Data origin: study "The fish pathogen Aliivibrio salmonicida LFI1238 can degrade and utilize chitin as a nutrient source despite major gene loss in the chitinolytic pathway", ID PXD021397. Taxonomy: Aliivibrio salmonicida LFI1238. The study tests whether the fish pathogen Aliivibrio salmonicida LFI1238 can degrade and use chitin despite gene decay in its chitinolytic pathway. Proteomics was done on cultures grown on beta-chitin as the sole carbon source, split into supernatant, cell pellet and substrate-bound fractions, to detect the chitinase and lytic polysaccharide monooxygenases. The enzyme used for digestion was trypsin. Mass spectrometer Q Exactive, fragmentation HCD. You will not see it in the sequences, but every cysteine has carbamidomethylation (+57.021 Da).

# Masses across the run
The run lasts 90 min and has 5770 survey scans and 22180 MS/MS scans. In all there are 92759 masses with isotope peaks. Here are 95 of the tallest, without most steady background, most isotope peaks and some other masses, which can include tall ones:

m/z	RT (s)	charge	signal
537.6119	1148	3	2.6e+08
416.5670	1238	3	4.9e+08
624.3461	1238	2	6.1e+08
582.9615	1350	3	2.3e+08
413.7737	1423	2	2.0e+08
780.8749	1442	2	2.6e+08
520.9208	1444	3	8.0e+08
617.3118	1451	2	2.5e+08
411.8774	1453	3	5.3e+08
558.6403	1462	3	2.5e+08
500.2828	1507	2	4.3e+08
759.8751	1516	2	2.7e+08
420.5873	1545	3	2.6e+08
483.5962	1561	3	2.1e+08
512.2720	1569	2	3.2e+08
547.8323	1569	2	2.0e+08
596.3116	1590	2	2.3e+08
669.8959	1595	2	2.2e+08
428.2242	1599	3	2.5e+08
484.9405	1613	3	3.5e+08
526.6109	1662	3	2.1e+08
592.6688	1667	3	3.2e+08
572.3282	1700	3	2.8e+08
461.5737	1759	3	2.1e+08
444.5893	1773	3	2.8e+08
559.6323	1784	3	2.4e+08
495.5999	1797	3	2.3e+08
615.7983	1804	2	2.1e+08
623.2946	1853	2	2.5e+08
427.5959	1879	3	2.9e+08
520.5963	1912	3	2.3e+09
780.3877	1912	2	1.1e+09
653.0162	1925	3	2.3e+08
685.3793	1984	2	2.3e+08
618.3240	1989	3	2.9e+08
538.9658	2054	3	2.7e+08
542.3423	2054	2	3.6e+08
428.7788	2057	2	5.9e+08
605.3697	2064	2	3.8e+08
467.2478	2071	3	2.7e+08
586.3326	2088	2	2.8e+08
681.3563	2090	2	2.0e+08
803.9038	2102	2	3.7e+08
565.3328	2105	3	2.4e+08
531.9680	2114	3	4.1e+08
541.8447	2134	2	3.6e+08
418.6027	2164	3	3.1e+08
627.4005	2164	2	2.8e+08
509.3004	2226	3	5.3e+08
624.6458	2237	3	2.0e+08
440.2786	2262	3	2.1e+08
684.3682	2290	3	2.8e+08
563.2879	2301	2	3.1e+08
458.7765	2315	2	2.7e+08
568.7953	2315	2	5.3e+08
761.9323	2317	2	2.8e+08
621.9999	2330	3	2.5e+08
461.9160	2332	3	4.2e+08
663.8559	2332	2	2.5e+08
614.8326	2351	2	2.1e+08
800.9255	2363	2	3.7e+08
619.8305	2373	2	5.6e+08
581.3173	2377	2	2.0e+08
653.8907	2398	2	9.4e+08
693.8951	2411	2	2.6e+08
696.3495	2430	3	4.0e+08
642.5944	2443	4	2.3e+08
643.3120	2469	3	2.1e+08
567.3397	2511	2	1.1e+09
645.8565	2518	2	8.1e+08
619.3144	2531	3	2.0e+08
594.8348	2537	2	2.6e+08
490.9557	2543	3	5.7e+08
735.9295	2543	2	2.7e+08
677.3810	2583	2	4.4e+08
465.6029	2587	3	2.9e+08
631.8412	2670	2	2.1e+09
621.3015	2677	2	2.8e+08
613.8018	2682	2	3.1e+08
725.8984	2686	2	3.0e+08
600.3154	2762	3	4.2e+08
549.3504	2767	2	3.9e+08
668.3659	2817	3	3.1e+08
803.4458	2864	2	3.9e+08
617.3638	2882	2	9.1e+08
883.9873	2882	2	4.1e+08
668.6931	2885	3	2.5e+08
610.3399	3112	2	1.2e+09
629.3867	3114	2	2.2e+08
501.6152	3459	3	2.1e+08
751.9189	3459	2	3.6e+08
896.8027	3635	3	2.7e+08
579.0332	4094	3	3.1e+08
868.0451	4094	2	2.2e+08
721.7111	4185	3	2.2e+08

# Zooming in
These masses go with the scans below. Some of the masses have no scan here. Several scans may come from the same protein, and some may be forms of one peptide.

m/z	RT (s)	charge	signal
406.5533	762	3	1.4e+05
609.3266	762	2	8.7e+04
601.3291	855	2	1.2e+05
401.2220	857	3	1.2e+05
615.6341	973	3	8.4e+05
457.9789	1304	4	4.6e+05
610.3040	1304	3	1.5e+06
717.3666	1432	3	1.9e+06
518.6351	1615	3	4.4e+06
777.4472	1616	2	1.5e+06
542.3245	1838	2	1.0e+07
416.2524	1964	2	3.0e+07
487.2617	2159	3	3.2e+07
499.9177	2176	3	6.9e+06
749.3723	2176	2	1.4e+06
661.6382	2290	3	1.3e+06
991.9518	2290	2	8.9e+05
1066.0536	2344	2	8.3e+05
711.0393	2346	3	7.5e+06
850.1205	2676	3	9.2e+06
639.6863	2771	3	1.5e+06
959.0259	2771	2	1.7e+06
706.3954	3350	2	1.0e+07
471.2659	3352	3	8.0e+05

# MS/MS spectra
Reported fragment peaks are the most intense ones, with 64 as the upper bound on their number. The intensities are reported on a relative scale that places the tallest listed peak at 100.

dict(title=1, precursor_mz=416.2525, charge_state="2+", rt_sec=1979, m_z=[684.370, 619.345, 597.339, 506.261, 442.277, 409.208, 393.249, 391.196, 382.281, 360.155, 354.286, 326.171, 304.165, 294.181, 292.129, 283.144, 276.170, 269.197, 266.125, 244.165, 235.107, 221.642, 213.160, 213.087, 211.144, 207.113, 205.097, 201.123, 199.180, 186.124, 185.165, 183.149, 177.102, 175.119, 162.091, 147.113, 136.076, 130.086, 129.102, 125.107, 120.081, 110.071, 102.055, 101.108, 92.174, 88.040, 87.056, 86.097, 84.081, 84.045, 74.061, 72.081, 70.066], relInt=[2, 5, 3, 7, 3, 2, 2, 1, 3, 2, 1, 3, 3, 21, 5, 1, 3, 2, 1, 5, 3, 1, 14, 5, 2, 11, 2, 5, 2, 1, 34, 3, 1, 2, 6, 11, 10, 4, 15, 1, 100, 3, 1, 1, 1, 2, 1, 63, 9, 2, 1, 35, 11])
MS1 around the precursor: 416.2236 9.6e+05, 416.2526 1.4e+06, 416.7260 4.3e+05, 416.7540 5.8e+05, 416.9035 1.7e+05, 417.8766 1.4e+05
Assignments: 120.081: Imm-F, 86.097: Imm-L/I, 72.081: Imm-V, 185.165: a2, 294.181: y2, 129.102: y1-H2O, 213.160: b2, 70.066: Imm-P, 147.113: y1, 84.081: Imm-K-NH3, 506.261: y4, 213.087: int PD, 619.345: y5, 130.086: y1-NH3, 276.170: y2-H2O, 183.149: int LP-CO, 326.171: int LPD, 409.208: y3, 360.155: int PDF, 88.040: Imm-D, 211.144: int LP, 391.196: y3-H2O, 101.108: Imm-K
Top hit: VILPDFK
Confidence: confident, 99%

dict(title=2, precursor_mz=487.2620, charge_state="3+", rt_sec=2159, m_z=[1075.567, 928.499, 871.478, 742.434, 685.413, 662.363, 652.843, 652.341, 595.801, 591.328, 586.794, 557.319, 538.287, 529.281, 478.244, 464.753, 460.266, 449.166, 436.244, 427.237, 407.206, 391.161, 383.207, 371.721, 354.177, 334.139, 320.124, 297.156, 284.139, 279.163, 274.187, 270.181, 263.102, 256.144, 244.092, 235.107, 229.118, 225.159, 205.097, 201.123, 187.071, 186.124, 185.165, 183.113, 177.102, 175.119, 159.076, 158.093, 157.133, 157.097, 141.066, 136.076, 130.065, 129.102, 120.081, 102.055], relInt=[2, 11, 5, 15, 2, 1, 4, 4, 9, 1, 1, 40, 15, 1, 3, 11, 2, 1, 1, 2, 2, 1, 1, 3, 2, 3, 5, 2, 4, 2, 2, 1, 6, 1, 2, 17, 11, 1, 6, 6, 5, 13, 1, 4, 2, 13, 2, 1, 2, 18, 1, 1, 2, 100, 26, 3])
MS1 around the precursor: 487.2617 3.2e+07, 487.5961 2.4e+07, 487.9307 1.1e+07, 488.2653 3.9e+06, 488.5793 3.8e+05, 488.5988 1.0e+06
Assignments: 129.102: a2, 557.319: y4, 120.081: Imm-F, 157.097: b2, 235.107: int DF-CO, 538.287: y9++, 742.434: y6, 175.119: y1, 186.124: int GK, 464.753: y8++, 229.118: int LD, 928.499: y8, 595.801: y10++, 263.102: int DF, 205.097: int FG, 201.123: int LD-CO, 871.478: y7, 320.124: int DFG, 187.071: int GE, 284.139: int PW, 652.843: y11++ 13C, 652.341: y11++, 371.721: y6++, 102.055: Imm-E, 334.139: int FGE, 244.092: int GEG, 1075.567: y9, 685.413: y5, 460.266: y3, 279.163: y4++, 427.237: y7-H2O++, 274.187: y2, 159.076: int GE-CO, 177.102: int FG-CO, 158.093: y1-NH3, 383.207: int PWV, 256.144: int PW-CO, 529.281: y9-H2O++, 449.166: int DFGE, 586.794: y10-H2O++, 391.161: int FGEG, 270.181: b3, 436.244: y7++
Top hit: GVLDFGEGKPWVR
Confidence: confident, 99%
Likely co-fragmented peptide: AEKDLIEAIAMTR, charge 3, m/z 487.60; its peaks: 407.206: y3, 478.244: y4, 591.328: y5, 662.363: y6

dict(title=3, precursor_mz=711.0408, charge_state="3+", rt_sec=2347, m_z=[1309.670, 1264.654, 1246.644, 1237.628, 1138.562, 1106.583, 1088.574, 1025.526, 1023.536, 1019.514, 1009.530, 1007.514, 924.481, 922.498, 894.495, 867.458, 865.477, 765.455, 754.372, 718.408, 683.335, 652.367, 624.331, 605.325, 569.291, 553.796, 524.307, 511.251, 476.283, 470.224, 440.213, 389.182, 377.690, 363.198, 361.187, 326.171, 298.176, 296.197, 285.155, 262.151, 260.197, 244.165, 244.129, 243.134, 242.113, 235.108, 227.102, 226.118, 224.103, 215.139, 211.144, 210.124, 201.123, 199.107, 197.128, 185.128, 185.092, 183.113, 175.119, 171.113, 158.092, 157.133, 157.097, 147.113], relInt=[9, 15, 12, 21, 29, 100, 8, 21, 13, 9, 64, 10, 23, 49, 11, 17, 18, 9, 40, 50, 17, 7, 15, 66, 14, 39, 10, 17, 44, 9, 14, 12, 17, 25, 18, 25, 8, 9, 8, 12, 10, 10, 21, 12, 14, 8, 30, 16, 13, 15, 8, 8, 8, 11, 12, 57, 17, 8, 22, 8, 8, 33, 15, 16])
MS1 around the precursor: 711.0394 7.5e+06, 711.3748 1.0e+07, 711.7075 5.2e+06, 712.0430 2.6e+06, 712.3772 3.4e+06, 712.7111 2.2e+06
Assignments: 1106.583: y10, 605.325: y5, 1009.530: y9, 185.128: int AL, 718.408: y6, 922.498: y8, 476.283: y4, 754.372: b7, 553.796: y10++, 157.133: int AL-CO, 227.102: b2-NH3, 363.198: y3, 326.171: int PEV, 924.481: b9, 175.119: y1, 244.129: b2, 1025.526: b10, 865.477: y7, 683.335: b6, 377.690: b7++, 185.092: int PS, 511.251: int PEVNA, 867.458: b8, 226.118: b2-H2O, 1264.654: y12, 157.097: int PS-CO, 215.139: int IT, 624.331: int PEVNAL, 242.113: int PSG, 440.213: int PEVN, 569.291: b5, 224.103: int PSG-H2O, 389.182: int PSGF, 243.134: int IE, 197.128: int IT-H2O, 262.151: y2, 1246.644: y12-H2O, 199.107: int TP, 1007.514: b10-H2O, 470.224: b4, 1088.574: y10-H2O, 171.113: int LG, 158.092: y1-NH3, 285.155: int VNA
Top hit: KDPEVNALGTPSGFIEITSR
Confidence: confident, 99%

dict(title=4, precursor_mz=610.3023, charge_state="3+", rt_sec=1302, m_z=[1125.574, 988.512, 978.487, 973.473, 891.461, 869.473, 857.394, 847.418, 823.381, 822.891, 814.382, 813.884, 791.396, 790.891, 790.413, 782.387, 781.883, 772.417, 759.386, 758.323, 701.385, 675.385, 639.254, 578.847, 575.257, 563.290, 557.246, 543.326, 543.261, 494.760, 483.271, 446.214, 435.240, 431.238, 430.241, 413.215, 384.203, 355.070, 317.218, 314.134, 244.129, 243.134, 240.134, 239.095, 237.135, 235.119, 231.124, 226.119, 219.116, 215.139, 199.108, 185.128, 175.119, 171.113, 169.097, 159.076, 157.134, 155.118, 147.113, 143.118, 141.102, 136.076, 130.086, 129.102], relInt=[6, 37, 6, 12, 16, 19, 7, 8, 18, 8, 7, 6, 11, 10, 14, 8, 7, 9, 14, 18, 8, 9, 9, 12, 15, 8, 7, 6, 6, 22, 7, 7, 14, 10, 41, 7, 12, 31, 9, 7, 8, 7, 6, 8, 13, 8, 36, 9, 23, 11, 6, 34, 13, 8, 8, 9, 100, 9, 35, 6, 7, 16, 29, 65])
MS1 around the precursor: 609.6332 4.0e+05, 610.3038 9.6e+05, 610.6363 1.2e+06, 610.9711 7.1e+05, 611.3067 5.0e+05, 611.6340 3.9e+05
Assignments: 157.134: a2, 129.102: y1-H2O, 988.512: y9, 147.113: y1, 185.128: b2, 130.086: y1-NH3, 494.760: y9++, 823.381: b7-H2O, 891.461: y8, 790.413: y7, 791.396: y14-CH4SO++ 13C, 790.891: y14-CH4SO++, 675.385: y6, 317.218: y3, 563.290: y10++, 822.891: y14++, 814.382: y14-NH3++, 314.134: int PTD, 813.884: y14-H2O++, 1125.574: y10
Top hit: ALEM[+15.9949]DKHPTDMLNGIK
Confidence: confident, 99%

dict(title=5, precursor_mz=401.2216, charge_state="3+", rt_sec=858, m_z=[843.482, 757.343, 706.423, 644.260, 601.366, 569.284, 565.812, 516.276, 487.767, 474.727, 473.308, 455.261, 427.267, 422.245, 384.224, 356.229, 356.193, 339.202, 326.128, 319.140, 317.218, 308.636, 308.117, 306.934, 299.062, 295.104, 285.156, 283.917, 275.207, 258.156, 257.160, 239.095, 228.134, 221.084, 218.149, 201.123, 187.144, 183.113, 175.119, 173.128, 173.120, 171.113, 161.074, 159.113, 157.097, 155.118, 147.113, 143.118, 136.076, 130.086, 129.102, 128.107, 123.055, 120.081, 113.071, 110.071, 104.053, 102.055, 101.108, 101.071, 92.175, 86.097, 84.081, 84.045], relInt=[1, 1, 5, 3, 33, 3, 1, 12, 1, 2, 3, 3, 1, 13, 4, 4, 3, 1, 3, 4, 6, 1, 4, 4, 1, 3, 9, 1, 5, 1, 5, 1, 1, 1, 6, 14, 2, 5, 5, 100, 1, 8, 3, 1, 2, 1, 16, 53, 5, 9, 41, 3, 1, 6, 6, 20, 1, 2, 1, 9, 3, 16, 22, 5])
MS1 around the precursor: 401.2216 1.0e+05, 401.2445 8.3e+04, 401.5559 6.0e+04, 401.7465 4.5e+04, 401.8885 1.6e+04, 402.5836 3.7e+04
Assignments: 143.118: a2, 129.102: y1-H2O, 84.081: Imm-K-NH3, 110.071: Imm-H, 86.097: Imm-L/I, 147.113: y1, 422.245: y7++, 516.276: y9++, 130.086: y1-NH3, 171.113: b2, 120.081: Imm-F, 275.207: y2, 706.423: y6, 319.140: int GNF, 326.128: int GMH, 228.134: b3, 487.767: y8++, 565.812: y10++, 101.108: Imm-K, 843.482: y7, 104.053: Imm-M
Top hit: AVGMHGNFIKK
Confidence: confident, 99%

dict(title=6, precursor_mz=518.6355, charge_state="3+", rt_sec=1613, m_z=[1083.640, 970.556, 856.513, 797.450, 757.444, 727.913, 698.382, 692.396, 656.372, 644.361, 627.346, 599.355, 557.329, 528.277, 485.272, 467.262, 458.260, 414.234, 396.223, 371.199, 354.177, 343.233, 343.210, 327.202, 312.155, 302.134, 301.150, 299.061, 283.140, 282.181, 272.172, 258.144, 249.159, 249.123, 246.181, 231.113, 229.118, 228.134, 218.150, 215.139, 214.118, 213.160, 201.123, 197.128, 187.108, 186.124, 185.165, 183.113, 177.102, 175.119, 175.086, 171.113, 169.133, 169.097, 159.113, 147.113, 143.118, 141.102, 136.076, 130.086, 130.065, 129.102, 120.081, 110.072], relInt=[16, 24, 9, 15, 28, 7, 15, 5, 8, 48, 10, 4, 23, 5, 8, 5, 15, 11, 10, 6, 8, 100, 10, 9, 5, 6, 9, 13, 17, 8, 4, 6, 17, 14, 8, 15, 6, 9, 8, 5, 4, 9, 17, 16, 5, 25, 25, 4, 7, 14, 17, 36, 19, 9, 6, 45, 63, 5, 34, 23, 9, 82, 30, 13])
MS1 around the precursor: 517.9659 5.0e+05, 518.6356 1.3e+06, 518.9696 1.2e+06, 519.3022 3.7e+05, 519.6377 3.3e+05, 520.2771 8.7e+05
Assignments: 343.233: y3, 129.102: y1-H2O, 143.118: a2, 644.361: y6, 147.113: y1, 171.113: b2, 757.444: y7, 186.124: int GK, 185.165: int VI-CO, 970.556: y9, 130.086: y1-NH3, 557.329: y5, 169.133: int PV-CO, 201.123: int IS, 1083.640: y10, 197.128: int PV, 698.382: b7, 797.450: b8, 458.260: y4, 414.234: int DGKI, 169.097: int SV-H2O, 301.150: int DGK, 327.202: int INV, 213.160: int VI, 856.513: y8, 228.134: int IN, 246.181: y2, 727.913: y14++, 302.134: int SVD, 258.144: a3, 159.113: int SV-CO, 187.108: int SV, 312.155: int VDP, 692.396: y13++, 183.113: int IS-H2O, 214.118: int NV
Top hit: VADGKINVISVDPVK
Confidence: confident, 99%

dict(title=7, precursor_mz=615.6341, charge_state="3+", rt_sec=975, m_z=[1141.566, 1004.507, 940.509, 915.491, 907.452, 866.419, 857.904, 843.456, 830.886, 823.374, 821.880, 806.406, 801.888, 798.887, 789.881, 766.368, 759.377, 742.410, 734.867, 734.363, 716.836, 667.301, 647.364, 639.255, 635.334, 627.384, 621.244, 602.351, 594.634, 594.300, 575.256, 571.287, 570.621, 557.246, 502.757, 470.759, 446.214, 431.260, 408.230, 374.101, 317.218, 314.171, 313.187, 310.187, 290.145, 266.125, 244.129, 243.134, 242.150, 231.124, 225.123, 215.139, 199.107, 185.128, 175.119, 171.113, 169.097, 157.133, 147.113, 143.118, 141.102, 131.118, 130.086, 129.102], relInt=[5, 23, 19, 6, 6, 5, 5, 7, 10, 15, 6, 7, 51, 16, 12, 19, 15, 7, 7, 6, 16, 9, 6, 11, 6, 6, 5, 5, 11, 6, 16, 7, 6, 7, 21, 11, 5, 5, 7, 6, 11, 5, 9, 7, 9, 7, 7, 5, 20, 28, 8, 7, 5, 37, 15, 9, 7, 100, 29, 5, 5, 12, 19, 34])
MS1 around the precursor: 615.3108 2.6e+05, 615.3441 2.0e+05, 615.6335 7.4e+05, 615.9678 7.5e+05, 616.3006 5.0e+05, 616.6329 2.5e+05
Against scan 4, the neutral mass is about 16.00 Da heavier. The peaks in common include that scan's b2, y1 and y3. Moved by the same mass, divided by the ion's charge: that scan's y7 to 806.406, y8 to 907.452, y9 to 1004.507, y9++ to 502.757, y10 to 1141.566.
Assignments: 157.133: a2, 185.128: b2, 129.102: y1-H2O, 147.113: y1, 1004.507: y9, 502.757: y9++, 130.086: y1-NH3, 940.509: y9-CH4SO, 766.368: y13++, 798.887: y14-CH4SO++, 823.374: b7-H2O, 470.759: y9-CH4SO++, 594.634: precursor-CH4SO+++ 13C, 317.218: y3, 830.886: y14++, 171.113: int GI, 225.123: int LE-H2O, 742.410: y7-CH4SO, 806.406: y7, 571.287: y10++, 843.456: y8-CH4SO, 734.867: y13-CH4SO++ 13C, 215.139: int LE-CO, 244.129: int DK, 821.880: y14-H2O++, 594.300: precursor-CH4SO+++, 734.363: y13-CH4SO++, 627.384: y6-CH4SO, 635.334: y11++, 907.452: y8, 314.171: b3, 431.260: y4, 243.134: int LE, 143.118: int GI-CO, 199.107: int PT, 1141.566: y10
Top hit: ALEM[+15.9949]DKHPTDM[+15.9949]LNGIK
Confidence: confident, 99%

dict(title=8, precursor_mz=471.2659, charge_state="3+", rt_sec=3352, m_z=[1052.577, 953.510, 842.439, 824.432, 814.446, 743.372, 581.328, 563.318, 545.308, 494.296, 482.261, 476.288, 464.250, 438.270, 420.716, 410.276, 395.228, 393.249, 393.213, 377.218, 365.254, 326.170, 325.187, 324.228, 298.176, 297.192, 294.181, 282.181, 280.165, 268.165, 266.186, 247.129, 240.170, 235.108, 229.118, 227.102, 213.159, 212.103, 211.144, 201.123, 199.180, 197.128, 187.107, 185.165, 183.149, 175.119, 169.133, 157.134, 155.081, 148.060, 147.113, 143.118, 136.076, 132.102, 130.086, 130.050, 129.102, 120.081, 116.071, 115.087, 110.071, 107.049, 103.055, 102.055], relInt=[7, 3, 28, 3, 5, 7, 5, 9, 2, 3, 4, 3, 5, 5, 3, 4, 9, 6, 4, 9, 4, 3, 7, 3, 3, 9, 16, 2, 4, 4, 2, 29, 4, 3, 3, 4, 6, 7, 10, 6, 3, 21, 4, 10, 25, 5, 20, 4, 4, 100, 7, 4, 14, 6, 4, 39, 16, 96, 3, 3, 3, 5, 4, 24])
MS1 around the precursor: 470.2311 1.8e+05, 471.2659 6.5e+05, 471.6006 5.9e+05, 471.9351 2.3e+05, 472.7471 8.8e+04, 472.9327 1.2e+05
Assignments: 148.060: y1, 120.081: Imm-F, 130.050: y1-H2O, 247.129: y2, 842.439: b9, 183.149: int PI-CO, 102.055: Imm-E, 197.128: b2, 169.133: a2, 294.181: b3, 211.144: int PI, 185.165: int IV-CO, 395.228: int PPVT, 563.318: b6-H2O, 212.103: int GGP, 325.187: int GGPI, 1052.577: b11, 393.249: b4, 213.159: int IV, 201.123: int VT, 581.328: b6, 814.446: a9, 155.081: int GP, 365.254: a4, 268.165: int GPI, 482.261: int PPVTS, 280.165: int PVT-H2O, 476.288: b5-H2O, 824.432: b9-H2O, 324.228: int PII, 298.176: int PVT, 229.118: y2-H2O, 235.108: int SF, 494.296: b5, 266.186: a3
Top hit: VPPVTSFGGPIIVE
Confidence: confident, 99%

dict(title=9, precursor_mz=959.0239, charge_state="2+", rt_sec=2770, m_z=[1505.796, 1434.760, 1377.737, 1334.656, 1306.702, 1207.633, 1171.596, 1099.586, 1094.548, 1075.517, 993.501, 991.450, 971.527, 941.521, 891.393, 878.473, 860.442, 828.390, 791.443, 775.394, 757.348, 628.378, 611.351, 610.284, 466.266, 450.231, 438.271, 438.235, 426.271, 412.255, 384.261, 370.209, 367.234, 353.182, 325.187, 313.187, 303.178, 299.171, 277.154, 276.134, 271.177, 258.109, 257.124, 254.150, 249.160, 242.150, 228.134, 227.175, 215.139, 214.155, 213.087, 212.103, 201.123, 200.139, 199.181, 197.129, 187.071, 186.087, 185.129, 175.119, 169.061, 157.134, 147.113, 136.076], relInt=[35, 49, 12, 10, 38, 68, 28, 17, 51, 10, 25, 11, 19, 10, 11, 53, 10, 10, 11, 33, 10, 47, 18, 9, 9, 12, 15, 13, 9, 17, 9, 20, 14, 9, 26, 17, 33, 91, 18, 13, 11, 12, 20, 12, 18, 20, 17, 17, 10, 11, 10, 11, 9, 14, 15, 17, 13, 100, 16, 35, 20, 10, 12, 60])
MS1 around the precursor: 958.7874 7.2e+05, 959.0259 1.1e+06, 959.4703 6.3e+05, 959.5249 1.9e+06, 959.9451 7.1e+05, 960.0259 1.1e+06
Assignments: 186.087: b2, 299.171: b3, 1207.633: y11, 136.076: Imm-Y, 878.473: y8, 1094.548: y10, 1434.760: y14, 628.378: y6, 1306.702: y12, 175.119: y1, 1505.796: y15, 993.501: y9, 169.061: b2-NH3, 242.150: int QL, 611.351: b7, 197.129: int LT-H2O, 313.187: int LAGA, 227.175: int LL, 412.255: b4, 228.134: int GAV, 185.129: int LA, 199.181: int LL-CO, 1377.737: y13, 271.177: a3, 214.155: int QL-CO, 791.443: y7, 215.139: int LT, 157.134: int LA-CO, 384.261: a4, 466.266: b5-NH3, 426.271: int QLLA
Top hit: GQLLAGAVLTDSYPSGVIR
Confidence: confident, 99%

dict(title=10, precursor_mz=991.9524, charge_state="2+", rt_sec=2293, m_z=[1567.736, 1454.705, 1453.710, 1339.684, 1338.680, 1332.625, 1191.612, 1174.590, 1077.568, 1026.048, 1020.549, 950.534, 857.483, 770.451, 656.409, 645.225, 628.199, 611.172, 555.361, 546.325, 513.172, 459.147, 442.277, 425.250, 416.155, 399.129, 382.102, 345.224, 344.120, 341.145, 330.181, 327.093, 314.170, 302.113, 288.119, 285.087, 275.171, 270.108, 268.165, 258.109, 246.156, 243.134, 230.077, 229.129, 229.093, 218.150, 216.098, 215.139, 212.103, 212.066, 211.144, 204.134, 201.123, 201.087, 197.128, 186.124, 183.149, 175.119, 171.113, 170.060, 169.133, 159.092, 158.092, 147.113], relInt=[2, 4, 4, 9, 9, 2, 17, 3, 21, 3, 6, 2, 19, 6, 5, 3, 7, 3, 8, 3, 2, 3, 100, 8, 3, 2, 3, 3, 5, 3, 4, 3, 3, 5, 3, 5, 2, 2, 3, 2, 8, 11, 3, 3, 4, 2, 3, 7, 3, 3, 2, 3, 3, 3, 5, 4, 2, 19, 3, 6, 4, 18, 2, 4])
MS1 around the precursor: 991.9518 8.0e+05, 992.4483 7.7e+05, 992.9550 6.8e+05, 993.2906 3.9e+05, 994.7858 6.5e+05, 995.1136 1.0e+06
Assignments: 442.277: y4, 1077.568: y10, 857.483: y8, 175.119: y1, 159.092: Imm-W, 1191.612: y11, 1339.684: y12 13C, 1338.680: y12, 246.156: y2, 555.361: y5, 425.250: y4-NH3, 215.139: int TI, 628.199: b5-NH3, 1020.549: y9, 770.451: y7, 344.120: int DNN, 302.113: b2, 656.409: y6, 197.128: int PV, 1454.705: y13 13C, 1453.710: y13, 229.093: int NN, 169.133: int PV-CO, 645.225: b5, 216.098: int NT, 229.129: y2-NH3, 268.165: int PVA, 345.224: y3, 1174.590: y11-NH3, 171.113: int VA, 230.077: int DN, 459.147: int DNND, 416.155: b3, 211.144: int IP, 513.172: b4-NH3, 399.129: b3-NH3, 158.092: y1-NH3, 183.149: int IP-CO, 1567.736: y14
Top hit: WDNNDFNGYSNTIPVAR
Confidence: confident, 99%

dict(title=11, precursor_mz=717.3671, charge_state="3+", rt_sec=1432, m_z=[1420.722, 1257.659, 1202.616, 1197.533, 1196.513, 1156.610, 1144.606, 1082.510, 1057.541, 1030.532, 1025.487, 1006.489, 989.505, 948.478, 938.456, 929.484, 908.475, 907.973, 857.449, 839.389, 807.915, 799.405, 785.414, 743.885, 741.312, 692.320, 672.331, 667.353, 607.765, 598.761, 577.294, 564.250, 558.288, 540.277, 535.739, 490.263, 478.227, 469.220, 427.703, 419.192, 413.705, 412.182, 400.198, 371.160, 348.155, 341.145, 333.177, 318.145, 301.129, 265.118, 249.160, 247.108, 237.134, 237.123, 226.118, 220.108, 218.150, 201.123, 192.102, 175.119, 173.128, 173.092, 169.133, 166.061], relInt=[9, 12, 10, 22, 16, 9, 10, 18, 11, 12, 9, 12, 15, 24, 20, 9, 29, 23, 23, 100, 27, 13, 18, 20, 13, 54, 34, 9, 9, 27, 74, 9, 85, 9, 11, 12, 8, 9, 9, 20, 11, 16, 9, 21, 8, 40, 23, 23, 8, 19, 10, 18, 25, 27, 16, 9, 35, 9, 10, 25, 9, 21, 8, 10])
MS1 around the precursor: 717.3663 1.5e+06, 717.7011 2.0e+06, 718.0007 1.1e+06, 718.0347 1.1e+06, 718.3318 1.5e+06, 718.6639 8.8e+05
Assignments: 558.288: y5, 341.145: int PQD, 218.150: y2, 672.331: y6, 908.475: y16++ 13C, 807.915: y14++, 948.478: y8, 857.449: y15++, 907.973: y16++, 318.145: b3-H2O, 333.177: y3, 173.092: b2, 743.885: y13++, 419.192: b4-H2O, 785.414: y7, 412.182: int PQDA, 989.505: y17++, 799.405: y14-NH3++, 1006.489: b9, 1202.616: b11, 1144.606: y10, 540.277: y5-H2O, 201.123: y2-NH3
Top hit: ATYTVQGREPVYLNPQDAK
Confidence: confident, 99%
Likely co-fragmented peptide: VHYHGM[+15.9949]LTDGSVFDSSVER, charge 3, m/z 718.00; its peaks: 175.119: y1, 237.134: b2, 400.198: b3, 490.263: y4, 577.294: y5, 692.320: y6, 741.312: b6, 839.389: y7, 938.456: y8, 1025.487: y9, 1082.510: y10, 1197.533: y11

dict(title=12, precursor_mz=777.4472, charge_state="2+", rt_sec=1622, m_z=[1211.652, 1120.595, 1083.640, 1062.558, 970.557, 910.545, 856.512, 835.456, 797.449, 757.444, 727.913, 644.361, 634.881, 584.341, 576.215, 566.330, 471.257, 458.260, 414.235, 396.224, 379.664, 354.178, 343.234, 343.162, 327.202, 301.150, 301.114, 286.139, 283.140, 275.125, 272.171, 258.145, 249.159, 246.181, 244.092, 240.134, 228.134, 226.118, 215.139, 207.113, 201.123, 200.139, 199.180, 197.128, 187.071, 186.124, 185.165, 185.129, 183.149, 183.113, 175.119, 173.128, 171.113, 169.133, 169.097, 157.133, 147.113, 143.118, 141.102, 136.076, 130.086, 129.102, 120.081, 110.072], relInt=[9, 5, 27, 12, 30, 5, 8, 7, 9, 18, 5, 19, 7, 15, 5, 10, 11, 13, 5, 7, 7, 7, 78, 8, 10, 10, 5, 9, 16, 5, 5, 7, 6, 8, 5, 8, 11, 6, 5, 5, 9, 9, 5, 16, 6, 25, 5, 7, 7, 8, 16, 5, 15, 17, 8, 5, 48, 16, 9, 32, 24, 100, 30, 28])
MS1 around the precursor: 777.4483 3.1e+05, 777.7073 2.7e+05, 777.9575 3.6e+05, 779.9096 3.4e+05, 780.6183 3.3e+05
Same neutral mass as scan 6, at another charge and at about the same time. The peaks in common include scan 6's y3, y4, y6, y7, y8, y9, y10 and y14++.
Assignments: 129.102: y1-H2O, 343.234: y3, 147.113: y1, 970.557: y9, 1083.640: y10, 186.124: int GK, 130.086: y1-NH3, 644.361: y6, 757.444: y7, 169.133: int PV-CO, 143.118: a2, 197.128: int PV, 171.113: b2, 584.341: b6, 458.260: y4, 228.134: int IN, 471.257: b5, 301.150: int DGK, 566.330: b6-H2O, 327.202: int INV, 797.449: b8, 201.123: int IS, 286.139: b3, 200.139: int IN-CO, 1211.652: b12, 183.113: int IS-H2O, 246.181: y2, 343.162: b4, 856.512: y8, 258.145: a3, 634.881: y12++, 187.071: int AD, 173.128: int IS-CO, 244.092: int ADG, 727.913: y14++, 414.235: int DGKI
Top hit: VADGKINVISVDPVK
Confidence: confident, 99%

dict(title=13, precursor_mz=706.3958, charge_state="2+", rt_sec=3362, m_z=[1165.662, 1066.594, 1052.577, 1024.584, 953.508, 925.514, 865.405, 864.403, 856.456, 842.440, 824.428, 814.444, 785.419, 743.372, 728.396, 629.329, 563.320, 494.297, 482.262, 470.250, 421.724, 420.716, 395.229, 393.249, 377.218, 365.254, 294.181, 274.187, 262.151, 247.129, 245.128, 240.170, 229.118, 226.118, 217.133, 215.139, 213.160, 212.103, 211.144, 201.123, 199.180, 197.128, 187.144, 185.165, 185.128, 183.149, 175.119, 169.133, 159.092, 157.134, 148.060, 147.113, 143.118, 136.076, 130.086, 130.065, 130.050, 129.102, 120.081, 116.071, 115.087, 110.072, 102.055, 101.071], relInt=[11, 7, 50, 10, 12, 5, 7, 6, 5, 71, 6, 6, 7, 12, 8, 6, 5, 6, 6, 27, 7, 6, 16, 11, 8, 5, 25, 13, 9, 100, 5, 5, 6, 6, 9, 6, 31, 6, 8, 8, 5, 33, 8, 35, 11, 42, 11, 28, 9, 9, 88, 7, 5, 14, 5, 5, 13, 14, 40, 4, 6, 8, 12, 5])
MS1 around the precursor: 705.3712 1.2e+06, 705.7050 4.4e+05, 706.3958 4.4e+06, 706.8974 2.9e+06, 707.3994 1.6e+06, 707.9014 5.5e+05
The same neutral mass as scan 8, in a different charge state and at about the same time. The peaks in common include scan 8's b2, b3, b4, b5, b9, b11, y1 and y2.
Assignments: 247.129: y2, 148.060: y1, 842.440: b9, 1052.577: b11, 183.149: int PI-CO, 120.081: Imm-F, 185.165: int IV-CO, 197.128: b2, 213.160: int IV, 169.133: a2, 294.181: b3, 395.229: int PPVT, 130.050: y1-H2O, 102.055: Imm-E, 1165.662: b12, 393.249: b4, 1024.584: a11, 211.144: int PI, 728.396: b7, 201.123: int VT, 785.419: b8, 482.262: int PPVTS, 494.297: b5, 824.428: b9-H2O, 212.103: int GGP, 229.118: y2-H2O, 814.444: a9, 629.329: int PPVTSF, 563.320: b6-H2O, 365.254: a4
Top hit: VPPVTSFGGPIIVE
Confidence: confident, 99%

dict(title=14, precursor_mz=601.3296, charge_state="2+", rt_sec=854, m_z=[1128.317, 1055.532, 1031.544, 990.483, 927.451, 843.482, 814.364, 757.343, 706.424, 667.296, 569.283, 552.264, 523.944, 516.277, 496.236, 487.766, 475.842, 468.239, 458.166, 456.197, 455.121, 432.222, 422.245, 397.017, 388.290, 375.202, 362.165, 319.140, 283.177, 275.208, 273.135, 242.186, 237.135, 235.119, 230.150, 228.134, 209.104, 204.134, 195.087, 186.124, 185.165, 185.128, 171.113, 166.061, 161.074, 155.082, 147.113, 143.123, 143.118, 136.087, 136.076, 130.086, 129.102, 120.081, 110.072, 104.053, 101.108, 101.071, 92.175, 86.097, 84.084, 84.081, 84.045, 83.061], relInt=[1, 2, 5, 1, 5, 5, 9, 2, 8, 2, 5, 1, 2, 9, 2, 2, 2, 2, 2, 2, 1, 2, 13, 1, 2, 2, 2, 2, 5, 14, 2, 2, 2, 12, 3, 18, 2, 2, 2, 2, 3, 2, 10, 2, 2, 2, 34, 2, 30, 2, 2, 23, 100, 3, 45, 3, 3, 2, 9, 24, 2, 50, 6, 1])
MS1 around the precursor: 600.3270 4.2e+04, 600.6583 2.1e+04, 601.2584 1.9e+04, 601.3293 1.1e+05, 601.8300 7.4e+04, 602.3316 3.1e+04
Same neutral mass as scan 5, at another charge and at about the same time. The peaks in common include scan 5's b3, y1, y2, y6, y7, y7++, y8++ and y9++.
Assignments: 129.102: y1-H2O, 84.081: Imm-K-NH3, 110.072: Imm-H, 147.113: y1, 143.118: a2, 86.097: Imm-L/I, 130.086: y1-NH3, 228.134: b3, 275.208: y2, 422.245: y7++, 171.113: b2, 814.364: b8, 516.277: y9++, 706.424: y6, 843.482: y7, 927.451: b9, 1031.544: y9, 104.053: Imm-M, 120.081: Imm-F, 101.108: Imm-K, 496.236: b5, 319.140: int GNF, 468.239: a5, 667.296: b7, 195.087: int HG, 388.290: y3, 375.202: int NFI, 487.766: y8++, 456.197: int HGNF, 432.222: int GNFI, 242.186: int IK
Top hit: AVGMHGNFIKK
Confidence: confident, 99%

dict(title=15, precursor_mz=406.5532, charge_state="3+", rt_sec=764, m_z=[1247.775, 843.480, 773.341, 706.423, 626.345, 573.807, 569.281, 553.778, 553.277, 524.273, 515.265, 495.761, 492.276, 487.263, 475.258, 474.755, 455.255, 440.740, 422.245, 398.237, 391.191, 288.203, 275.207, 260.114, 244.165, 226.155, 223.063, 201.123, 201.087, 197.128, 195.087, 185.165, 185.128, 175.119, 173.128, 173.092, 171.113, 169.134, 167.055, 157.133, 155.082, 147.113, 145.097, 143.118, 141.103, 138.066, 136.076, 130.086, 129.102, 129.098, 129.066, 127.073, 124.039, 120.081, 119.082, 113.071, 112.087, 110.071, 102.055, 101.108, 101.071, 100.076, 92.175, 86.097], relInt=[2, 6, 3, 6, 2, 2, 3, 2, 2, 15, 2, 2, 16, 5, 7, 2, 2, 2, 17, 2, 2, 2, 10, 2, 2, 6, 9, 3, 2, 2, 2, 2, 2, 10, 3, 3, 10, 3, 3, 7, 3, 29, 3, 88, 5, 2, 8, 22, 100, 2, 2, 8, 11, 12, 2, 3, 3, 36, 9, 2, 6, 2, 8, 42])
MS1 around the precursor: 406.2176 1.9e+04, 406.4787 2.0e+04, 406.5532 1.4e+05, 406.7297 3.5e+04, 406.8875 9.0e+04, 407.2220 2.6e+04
Against scan 14, this peptide measures about 15.99 Da heavier. Shared peaks include scan 14's b2, y1, y2, y6, y7 and y7++. Shifted by that mass, divided by the ion's charge: that scan's y8++ to 495.761, y9++ to 524.273.
Assignments: 129.102: y1-H2O, 143.118: a2, 86.097: Imm-L/I, 110.071: Imm-H, 147.113: y1, 130.086: y1-NH3, 422.245: y7++, 492.276: y9-CH4SO++, 524.273: y9++, 120.081: Imm-F, 171.113: b2, 275.207: y2, 843.480: y7, 706.423: y6, 573.807: y10++, 195.087: int HG, 101.108: Imm-K, 495.761: y8++
Top hit: AVGM[+15.9949]HGNFIKK
Confidence: confident, 99%

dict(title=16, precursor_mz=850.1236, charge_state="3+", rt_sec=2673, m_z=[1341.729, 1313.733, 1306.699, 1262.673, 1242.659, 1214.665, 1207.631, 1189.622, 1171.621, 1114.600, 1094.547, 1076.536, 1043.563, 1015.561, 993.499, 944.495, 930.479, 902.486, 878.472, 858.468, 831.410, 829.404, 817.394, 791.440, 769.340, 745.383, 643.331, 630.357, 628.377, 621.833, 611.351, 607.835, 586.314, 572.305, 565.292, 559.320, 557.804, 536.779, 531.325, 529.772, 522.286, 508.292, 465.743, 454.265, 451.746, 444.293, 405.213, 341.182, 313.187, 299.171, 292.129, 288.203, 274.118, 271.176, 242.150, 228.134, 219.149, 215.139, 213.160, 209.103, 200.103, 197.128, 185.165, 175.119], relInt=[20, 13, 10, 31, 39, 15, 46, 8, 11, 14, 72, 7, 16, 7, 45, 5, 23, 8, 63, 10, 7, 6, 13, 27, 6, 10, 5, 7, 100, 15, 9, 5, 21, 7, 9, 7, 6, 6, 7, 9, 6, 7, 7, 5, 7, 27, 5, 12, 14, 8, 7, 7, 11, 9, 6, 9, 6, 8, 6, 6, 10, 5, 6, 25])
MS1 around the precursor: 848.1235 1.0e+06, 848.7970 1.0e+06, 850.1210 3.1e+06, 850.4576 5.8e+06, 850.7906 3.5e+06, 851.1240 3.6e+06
Compared with scan 9, this peptide measures about 631.32 Da heavier. Recurring here: scan 9's y1, y6, y7, y8, y9, y10, y11 and y12. Shifted by that mass: scan 9's b2 to 817.394 (b7 here), b3 to 930.479 (b8 here), b4 to 1043.563 (b9 here), b7 to 1242.659 (b12 here).
Assignments: 628.377: y6, 1094.547: y10, 878.472: y8, 1207.631: y11, 993.499: y9, 1242.659: b12, 444.293: y4, 791.440: y7, 175.119: y1, 930.479: b8, 586.314: b11++, 1341.729: b13, 1043.563: b9, 621.833: b12++, 1214.665: a12, 313.187: int LAGA, 1114.600: b10, 1313.733: a13, 817.394: b7, 341.182: int PSGV, 1171.621: b11, 1306.699: y12, 200.103: int AGA, 228.134: int GAV, 271.176: y2-NH3, 611.351: y6-NH3, 1189.622: y11-H2O, 215.139: int LT, 299.171: int GQL, 902.486: a8, 288.203: y2, 531.325: y5, 465.743: b8++, 1015.561: a9, 1076.536: y10-H2O, 522.286: b9++, 219.149: a2, 185.165: int VL-CO, 242.150: int QL, 213.160: int VL, 557.804: b10++, 197.128: int LT-H2O, 454.265: int PSGVI
Top hit: VFNDRGQLLAGAVLTDSYPSGVIR
Confidence: confident, 99%

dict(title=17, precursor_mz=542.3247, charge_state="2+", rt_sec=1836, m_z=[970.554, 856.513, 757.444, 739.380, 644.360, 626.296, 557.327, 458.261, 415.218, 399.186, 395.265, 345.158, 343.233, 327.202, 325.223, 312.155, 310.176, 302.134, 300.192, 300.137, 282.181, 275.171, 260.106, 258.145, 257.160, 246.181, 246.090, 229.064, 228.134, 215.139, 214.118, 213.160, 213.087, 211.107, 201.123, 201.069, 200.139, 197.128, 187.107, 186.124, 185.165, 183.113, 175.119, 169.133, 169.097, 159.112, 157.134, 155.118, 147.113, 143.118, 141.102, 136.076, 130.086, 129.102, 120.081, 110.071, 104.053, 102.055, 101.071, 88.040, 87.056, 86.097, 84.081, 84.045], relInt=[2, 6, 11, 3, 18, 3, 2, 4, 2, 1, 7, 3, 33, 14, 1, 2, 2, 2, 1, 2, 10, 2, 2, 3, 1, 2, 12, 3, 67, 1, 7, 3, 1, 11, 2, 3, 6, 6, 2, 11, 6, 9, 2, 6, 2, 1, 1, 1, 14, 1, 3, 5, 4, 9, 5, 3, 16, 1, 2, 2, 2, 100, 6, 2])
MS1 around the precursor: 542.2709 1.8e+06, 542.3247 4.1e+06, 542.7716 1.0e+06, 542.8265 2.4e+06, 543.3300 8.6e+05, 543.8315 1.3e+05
Against scan 12, this peptide measures about 470.24 Da lighter. The peaks in common include that scan's y1, y2, y3, y4, y6, y7, y8 and y9. Moved by the same mass: that scan's b8 to 327.202 (b3 here).
Assignments: 86.097: Imm-L/I, 228.134: b2, 343.233: y3, 644.360: y6, 147.113: y1, 327.202: b3, 757.444: y7, 211.107: b2-NH3, 186.124: int NV-CO, 282.181: int VIS-H2O, 183.113: int IS-H2O, 129.102: y1-H2O, 214.118: int NV, 84.081: Imm-K-NH3, 185.165: int VI-CO, 197.128: int PV, 856.513: y8, 169.133: int PV-CO, 200.139: a2, 130.086: y1-NH3, 458.261: y4, 213.160: int VI, 557.327: y5, 87.056: Imm-N, 246.181: y2, 312.155: int VDP, 169.097: int SV-H2O, 310.176: b3-NH3, 302.134: int SVD, 88.040: Imm-D, 970.554: y9, 187.107: int SV, 201.123: int IS, 415.218: int ISVD, 399.186: int SVDP, 213.087: int DP, 325.223: y3-H2O, 300.192: int VIS, 159.112: int SV-CO
Top hit: INVISVDPVK
Confidence: confident, 99%

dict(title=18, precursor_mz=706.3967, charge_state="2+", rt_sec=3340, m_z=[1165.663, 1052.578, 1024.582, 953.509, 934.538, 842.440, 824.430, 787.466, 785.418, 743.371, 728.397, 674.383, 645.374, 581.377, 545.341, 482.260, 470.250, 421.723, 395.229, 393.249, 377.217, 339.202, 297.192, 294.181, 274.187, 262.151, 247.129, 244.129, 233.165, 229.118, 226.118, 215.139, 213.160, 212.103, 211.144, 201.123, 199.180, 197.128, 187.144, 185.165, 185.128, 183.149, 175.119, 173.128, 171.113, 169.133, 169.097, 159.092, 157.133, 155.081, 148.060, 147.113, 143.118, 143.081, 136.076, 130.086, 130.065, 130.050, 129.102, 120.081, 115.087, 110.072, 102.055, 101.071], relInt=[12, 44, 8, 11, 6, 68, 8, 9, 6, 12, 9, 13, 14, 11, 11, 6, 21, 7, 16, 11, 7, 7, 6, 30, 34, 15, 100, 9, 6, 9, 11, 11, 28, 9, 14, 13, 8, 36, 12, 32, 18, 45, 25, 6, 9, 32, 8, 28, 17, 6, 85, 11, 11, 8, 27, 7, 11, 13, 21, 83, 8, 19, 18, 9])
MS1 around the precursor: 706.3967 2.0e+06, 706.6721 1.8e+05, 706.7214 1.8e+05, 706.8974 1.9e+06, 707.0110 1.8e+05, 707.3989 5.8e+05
The same precursor as scan 13 and at about the same time. The peaks in common include scan 13's b4, b7, b8, b9, b11, b12, y1 and y2.
Assignments: 247.129: y2, 148.060: y1, 120.081: Imm-F, 842.440: b9, 183.149: int PI-CO, 1052.578: b11, 197.128: b2, 185.165: int IV-CO, 169.133: a2, 294.181: b3, 213.160: int IV, 102.055: Imm-E, 395.229: int PPVT, 211.144: int PI, 130.050: y1-H2O, 201.123: int VT, 1165.663: b12, 393.249: b4, 212.103: int GGP, 728.397: b7, 229.118: y2-H2O, 1024.582: a11, 824.430: b9-H2O, 785.418: b8, 155.081: int GP, 482.260: int PPVTS, 173.128: int VT-CO
Top hit: VPPVTSFGGPIIVE
Confidence: confident, 99%

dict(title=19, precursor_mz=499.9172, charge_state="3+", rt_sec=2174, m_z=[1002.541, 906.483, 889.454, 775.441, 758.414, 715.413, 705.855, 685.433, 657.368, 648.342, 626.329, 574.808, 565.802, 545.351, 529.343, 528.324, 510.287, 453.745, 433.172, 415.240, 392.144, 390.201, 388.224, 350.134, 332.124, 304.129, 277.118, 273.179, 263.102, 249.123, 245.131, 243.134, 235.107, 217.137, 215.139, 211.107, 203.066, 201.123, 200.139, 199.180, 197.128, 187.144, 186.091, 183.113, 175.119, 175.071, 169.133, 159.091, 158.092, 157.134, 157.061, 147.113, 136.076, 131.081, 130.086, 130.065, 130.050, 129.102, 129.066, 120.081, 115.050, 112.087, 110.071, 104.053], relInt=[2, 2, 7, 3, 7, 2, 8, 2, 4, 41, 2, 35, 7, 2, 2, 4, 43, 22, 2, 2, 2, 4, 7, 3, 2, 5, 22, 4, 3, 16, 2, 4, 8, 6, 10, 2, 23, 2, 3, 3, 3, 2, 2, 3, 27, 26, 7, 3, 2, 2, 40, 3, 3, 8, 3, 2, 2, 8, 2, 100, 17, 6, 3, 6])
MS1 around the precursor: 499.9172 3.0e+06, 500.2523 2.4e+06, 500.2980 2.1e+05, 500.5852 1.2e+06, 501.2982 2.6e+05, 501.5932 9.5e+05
Assignments: 120.081: Imm-F, 510.287: y8++, 648.342: y10++, 574.808: y9++, 175.119: y1, 175.071: a2, 203.066: b2, 453.745: y7++, 277.118: int FE, 249.123: int FE-CO, 215.139: int LT, 705.855: y11++, 235.107: int DF-CO, 565.802: y9-H2O++, 758.414: y6-NH3, 388.224: y6++, 889.454: y7-NH3, 104.053: Imm-M, 217.137: int IM-CO, 112.087: Imm-R-NH3, 273.179: y4++, 528.324: y4-NH3, 657.368: y5-NH3, 243.134: int EI, 390.201: int FEI, 350.134: b3, 197.128: int LT-H2O, 263.102: int DF, 775.441: y6, 906.483: y7, 332.124: b3-H2O, 545.351: y4, 245.131: int IM, 1002.541: y8-NH3, 187.144: int LT-CO, 415.240: y3-NH3, 158.092: y1-NH3, 392.144: int DFE
Top hit: SDFEIMTELTRR
Confidence: confident, 99%

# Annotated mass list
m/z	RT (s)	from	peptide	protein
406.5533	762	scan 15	AVGM[+15.9949]HGNFIKK	torA
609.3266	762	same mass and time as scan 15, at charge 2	AVGM[+15.9949]HGNFIKK	torA
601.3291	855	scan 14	AVGMHGNFIKK	torA
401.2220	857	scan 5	AVGMHGNFIKK	torA
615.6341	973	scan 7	ALEM[+15.9949]DKHPTDM[+15.9949]LNGIK	torA
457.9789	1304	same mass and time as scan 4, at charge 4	ALEM[+15.9949]DKHPTDMLNGIK	torA
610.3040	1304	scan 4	ALEM[+15.9949]DKHPTDMLNGIK	torA
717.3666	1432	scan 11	ATYTVQGREPVYLNPQDAK	torA
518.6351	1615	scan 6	VADGKINVISVDPVK	torA
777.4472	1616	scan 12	VADGKINVISVDPVK	torA
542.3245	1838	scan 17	INVISVDPVK	torA
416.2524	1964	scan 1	VILPDFK	torA
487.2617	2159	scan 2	GVLDFGEGKPWVR	torA
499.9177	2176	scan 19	SDFEIMTELTRR	torA
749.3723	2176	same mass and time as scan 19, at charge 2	SDFEIMTELTRR	torA
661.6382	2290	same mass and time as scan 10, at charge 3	WDNNDFNGYSNTIPVAR	torA
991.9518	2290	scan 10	WDNNDFNGYSNTIPVAR	torA
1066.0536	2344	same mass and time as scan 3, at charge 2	KDPEVNALGTPSGFIEITSR	torA
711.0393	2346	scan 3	KDPEVNALGTPSGFIEITSR	torA
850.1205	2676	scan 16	VFNDRGQLLAGAVLTDSYPSGVIR	torA
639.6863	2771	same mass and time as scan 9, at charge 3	GQLLAGAVLTDSYPSGVIR	torA
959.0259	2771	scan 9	GQLLAGAVLTDSYPSGVIR	torA
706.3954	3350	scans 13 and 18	VPPVTSFGGPIIVE	torA
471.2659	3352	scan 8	VPPVTSFGGPIIVE	torA

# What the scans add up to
- Scans 1, 2, 3, 4, 5, 6, 7, 8, 9, 10, 11, 12, 13, 14, 15, 16, 17, 18 and 19: 13 peptides of Trimethylamine-N-oxide reductase (torA, B6ES41). These scans cover residues 64-79, 164-174, 246-260, 425-441, 460-466, 550-561, 605-617, 623-642, 699-717, 729-752 and 807-820 of its 820 residues.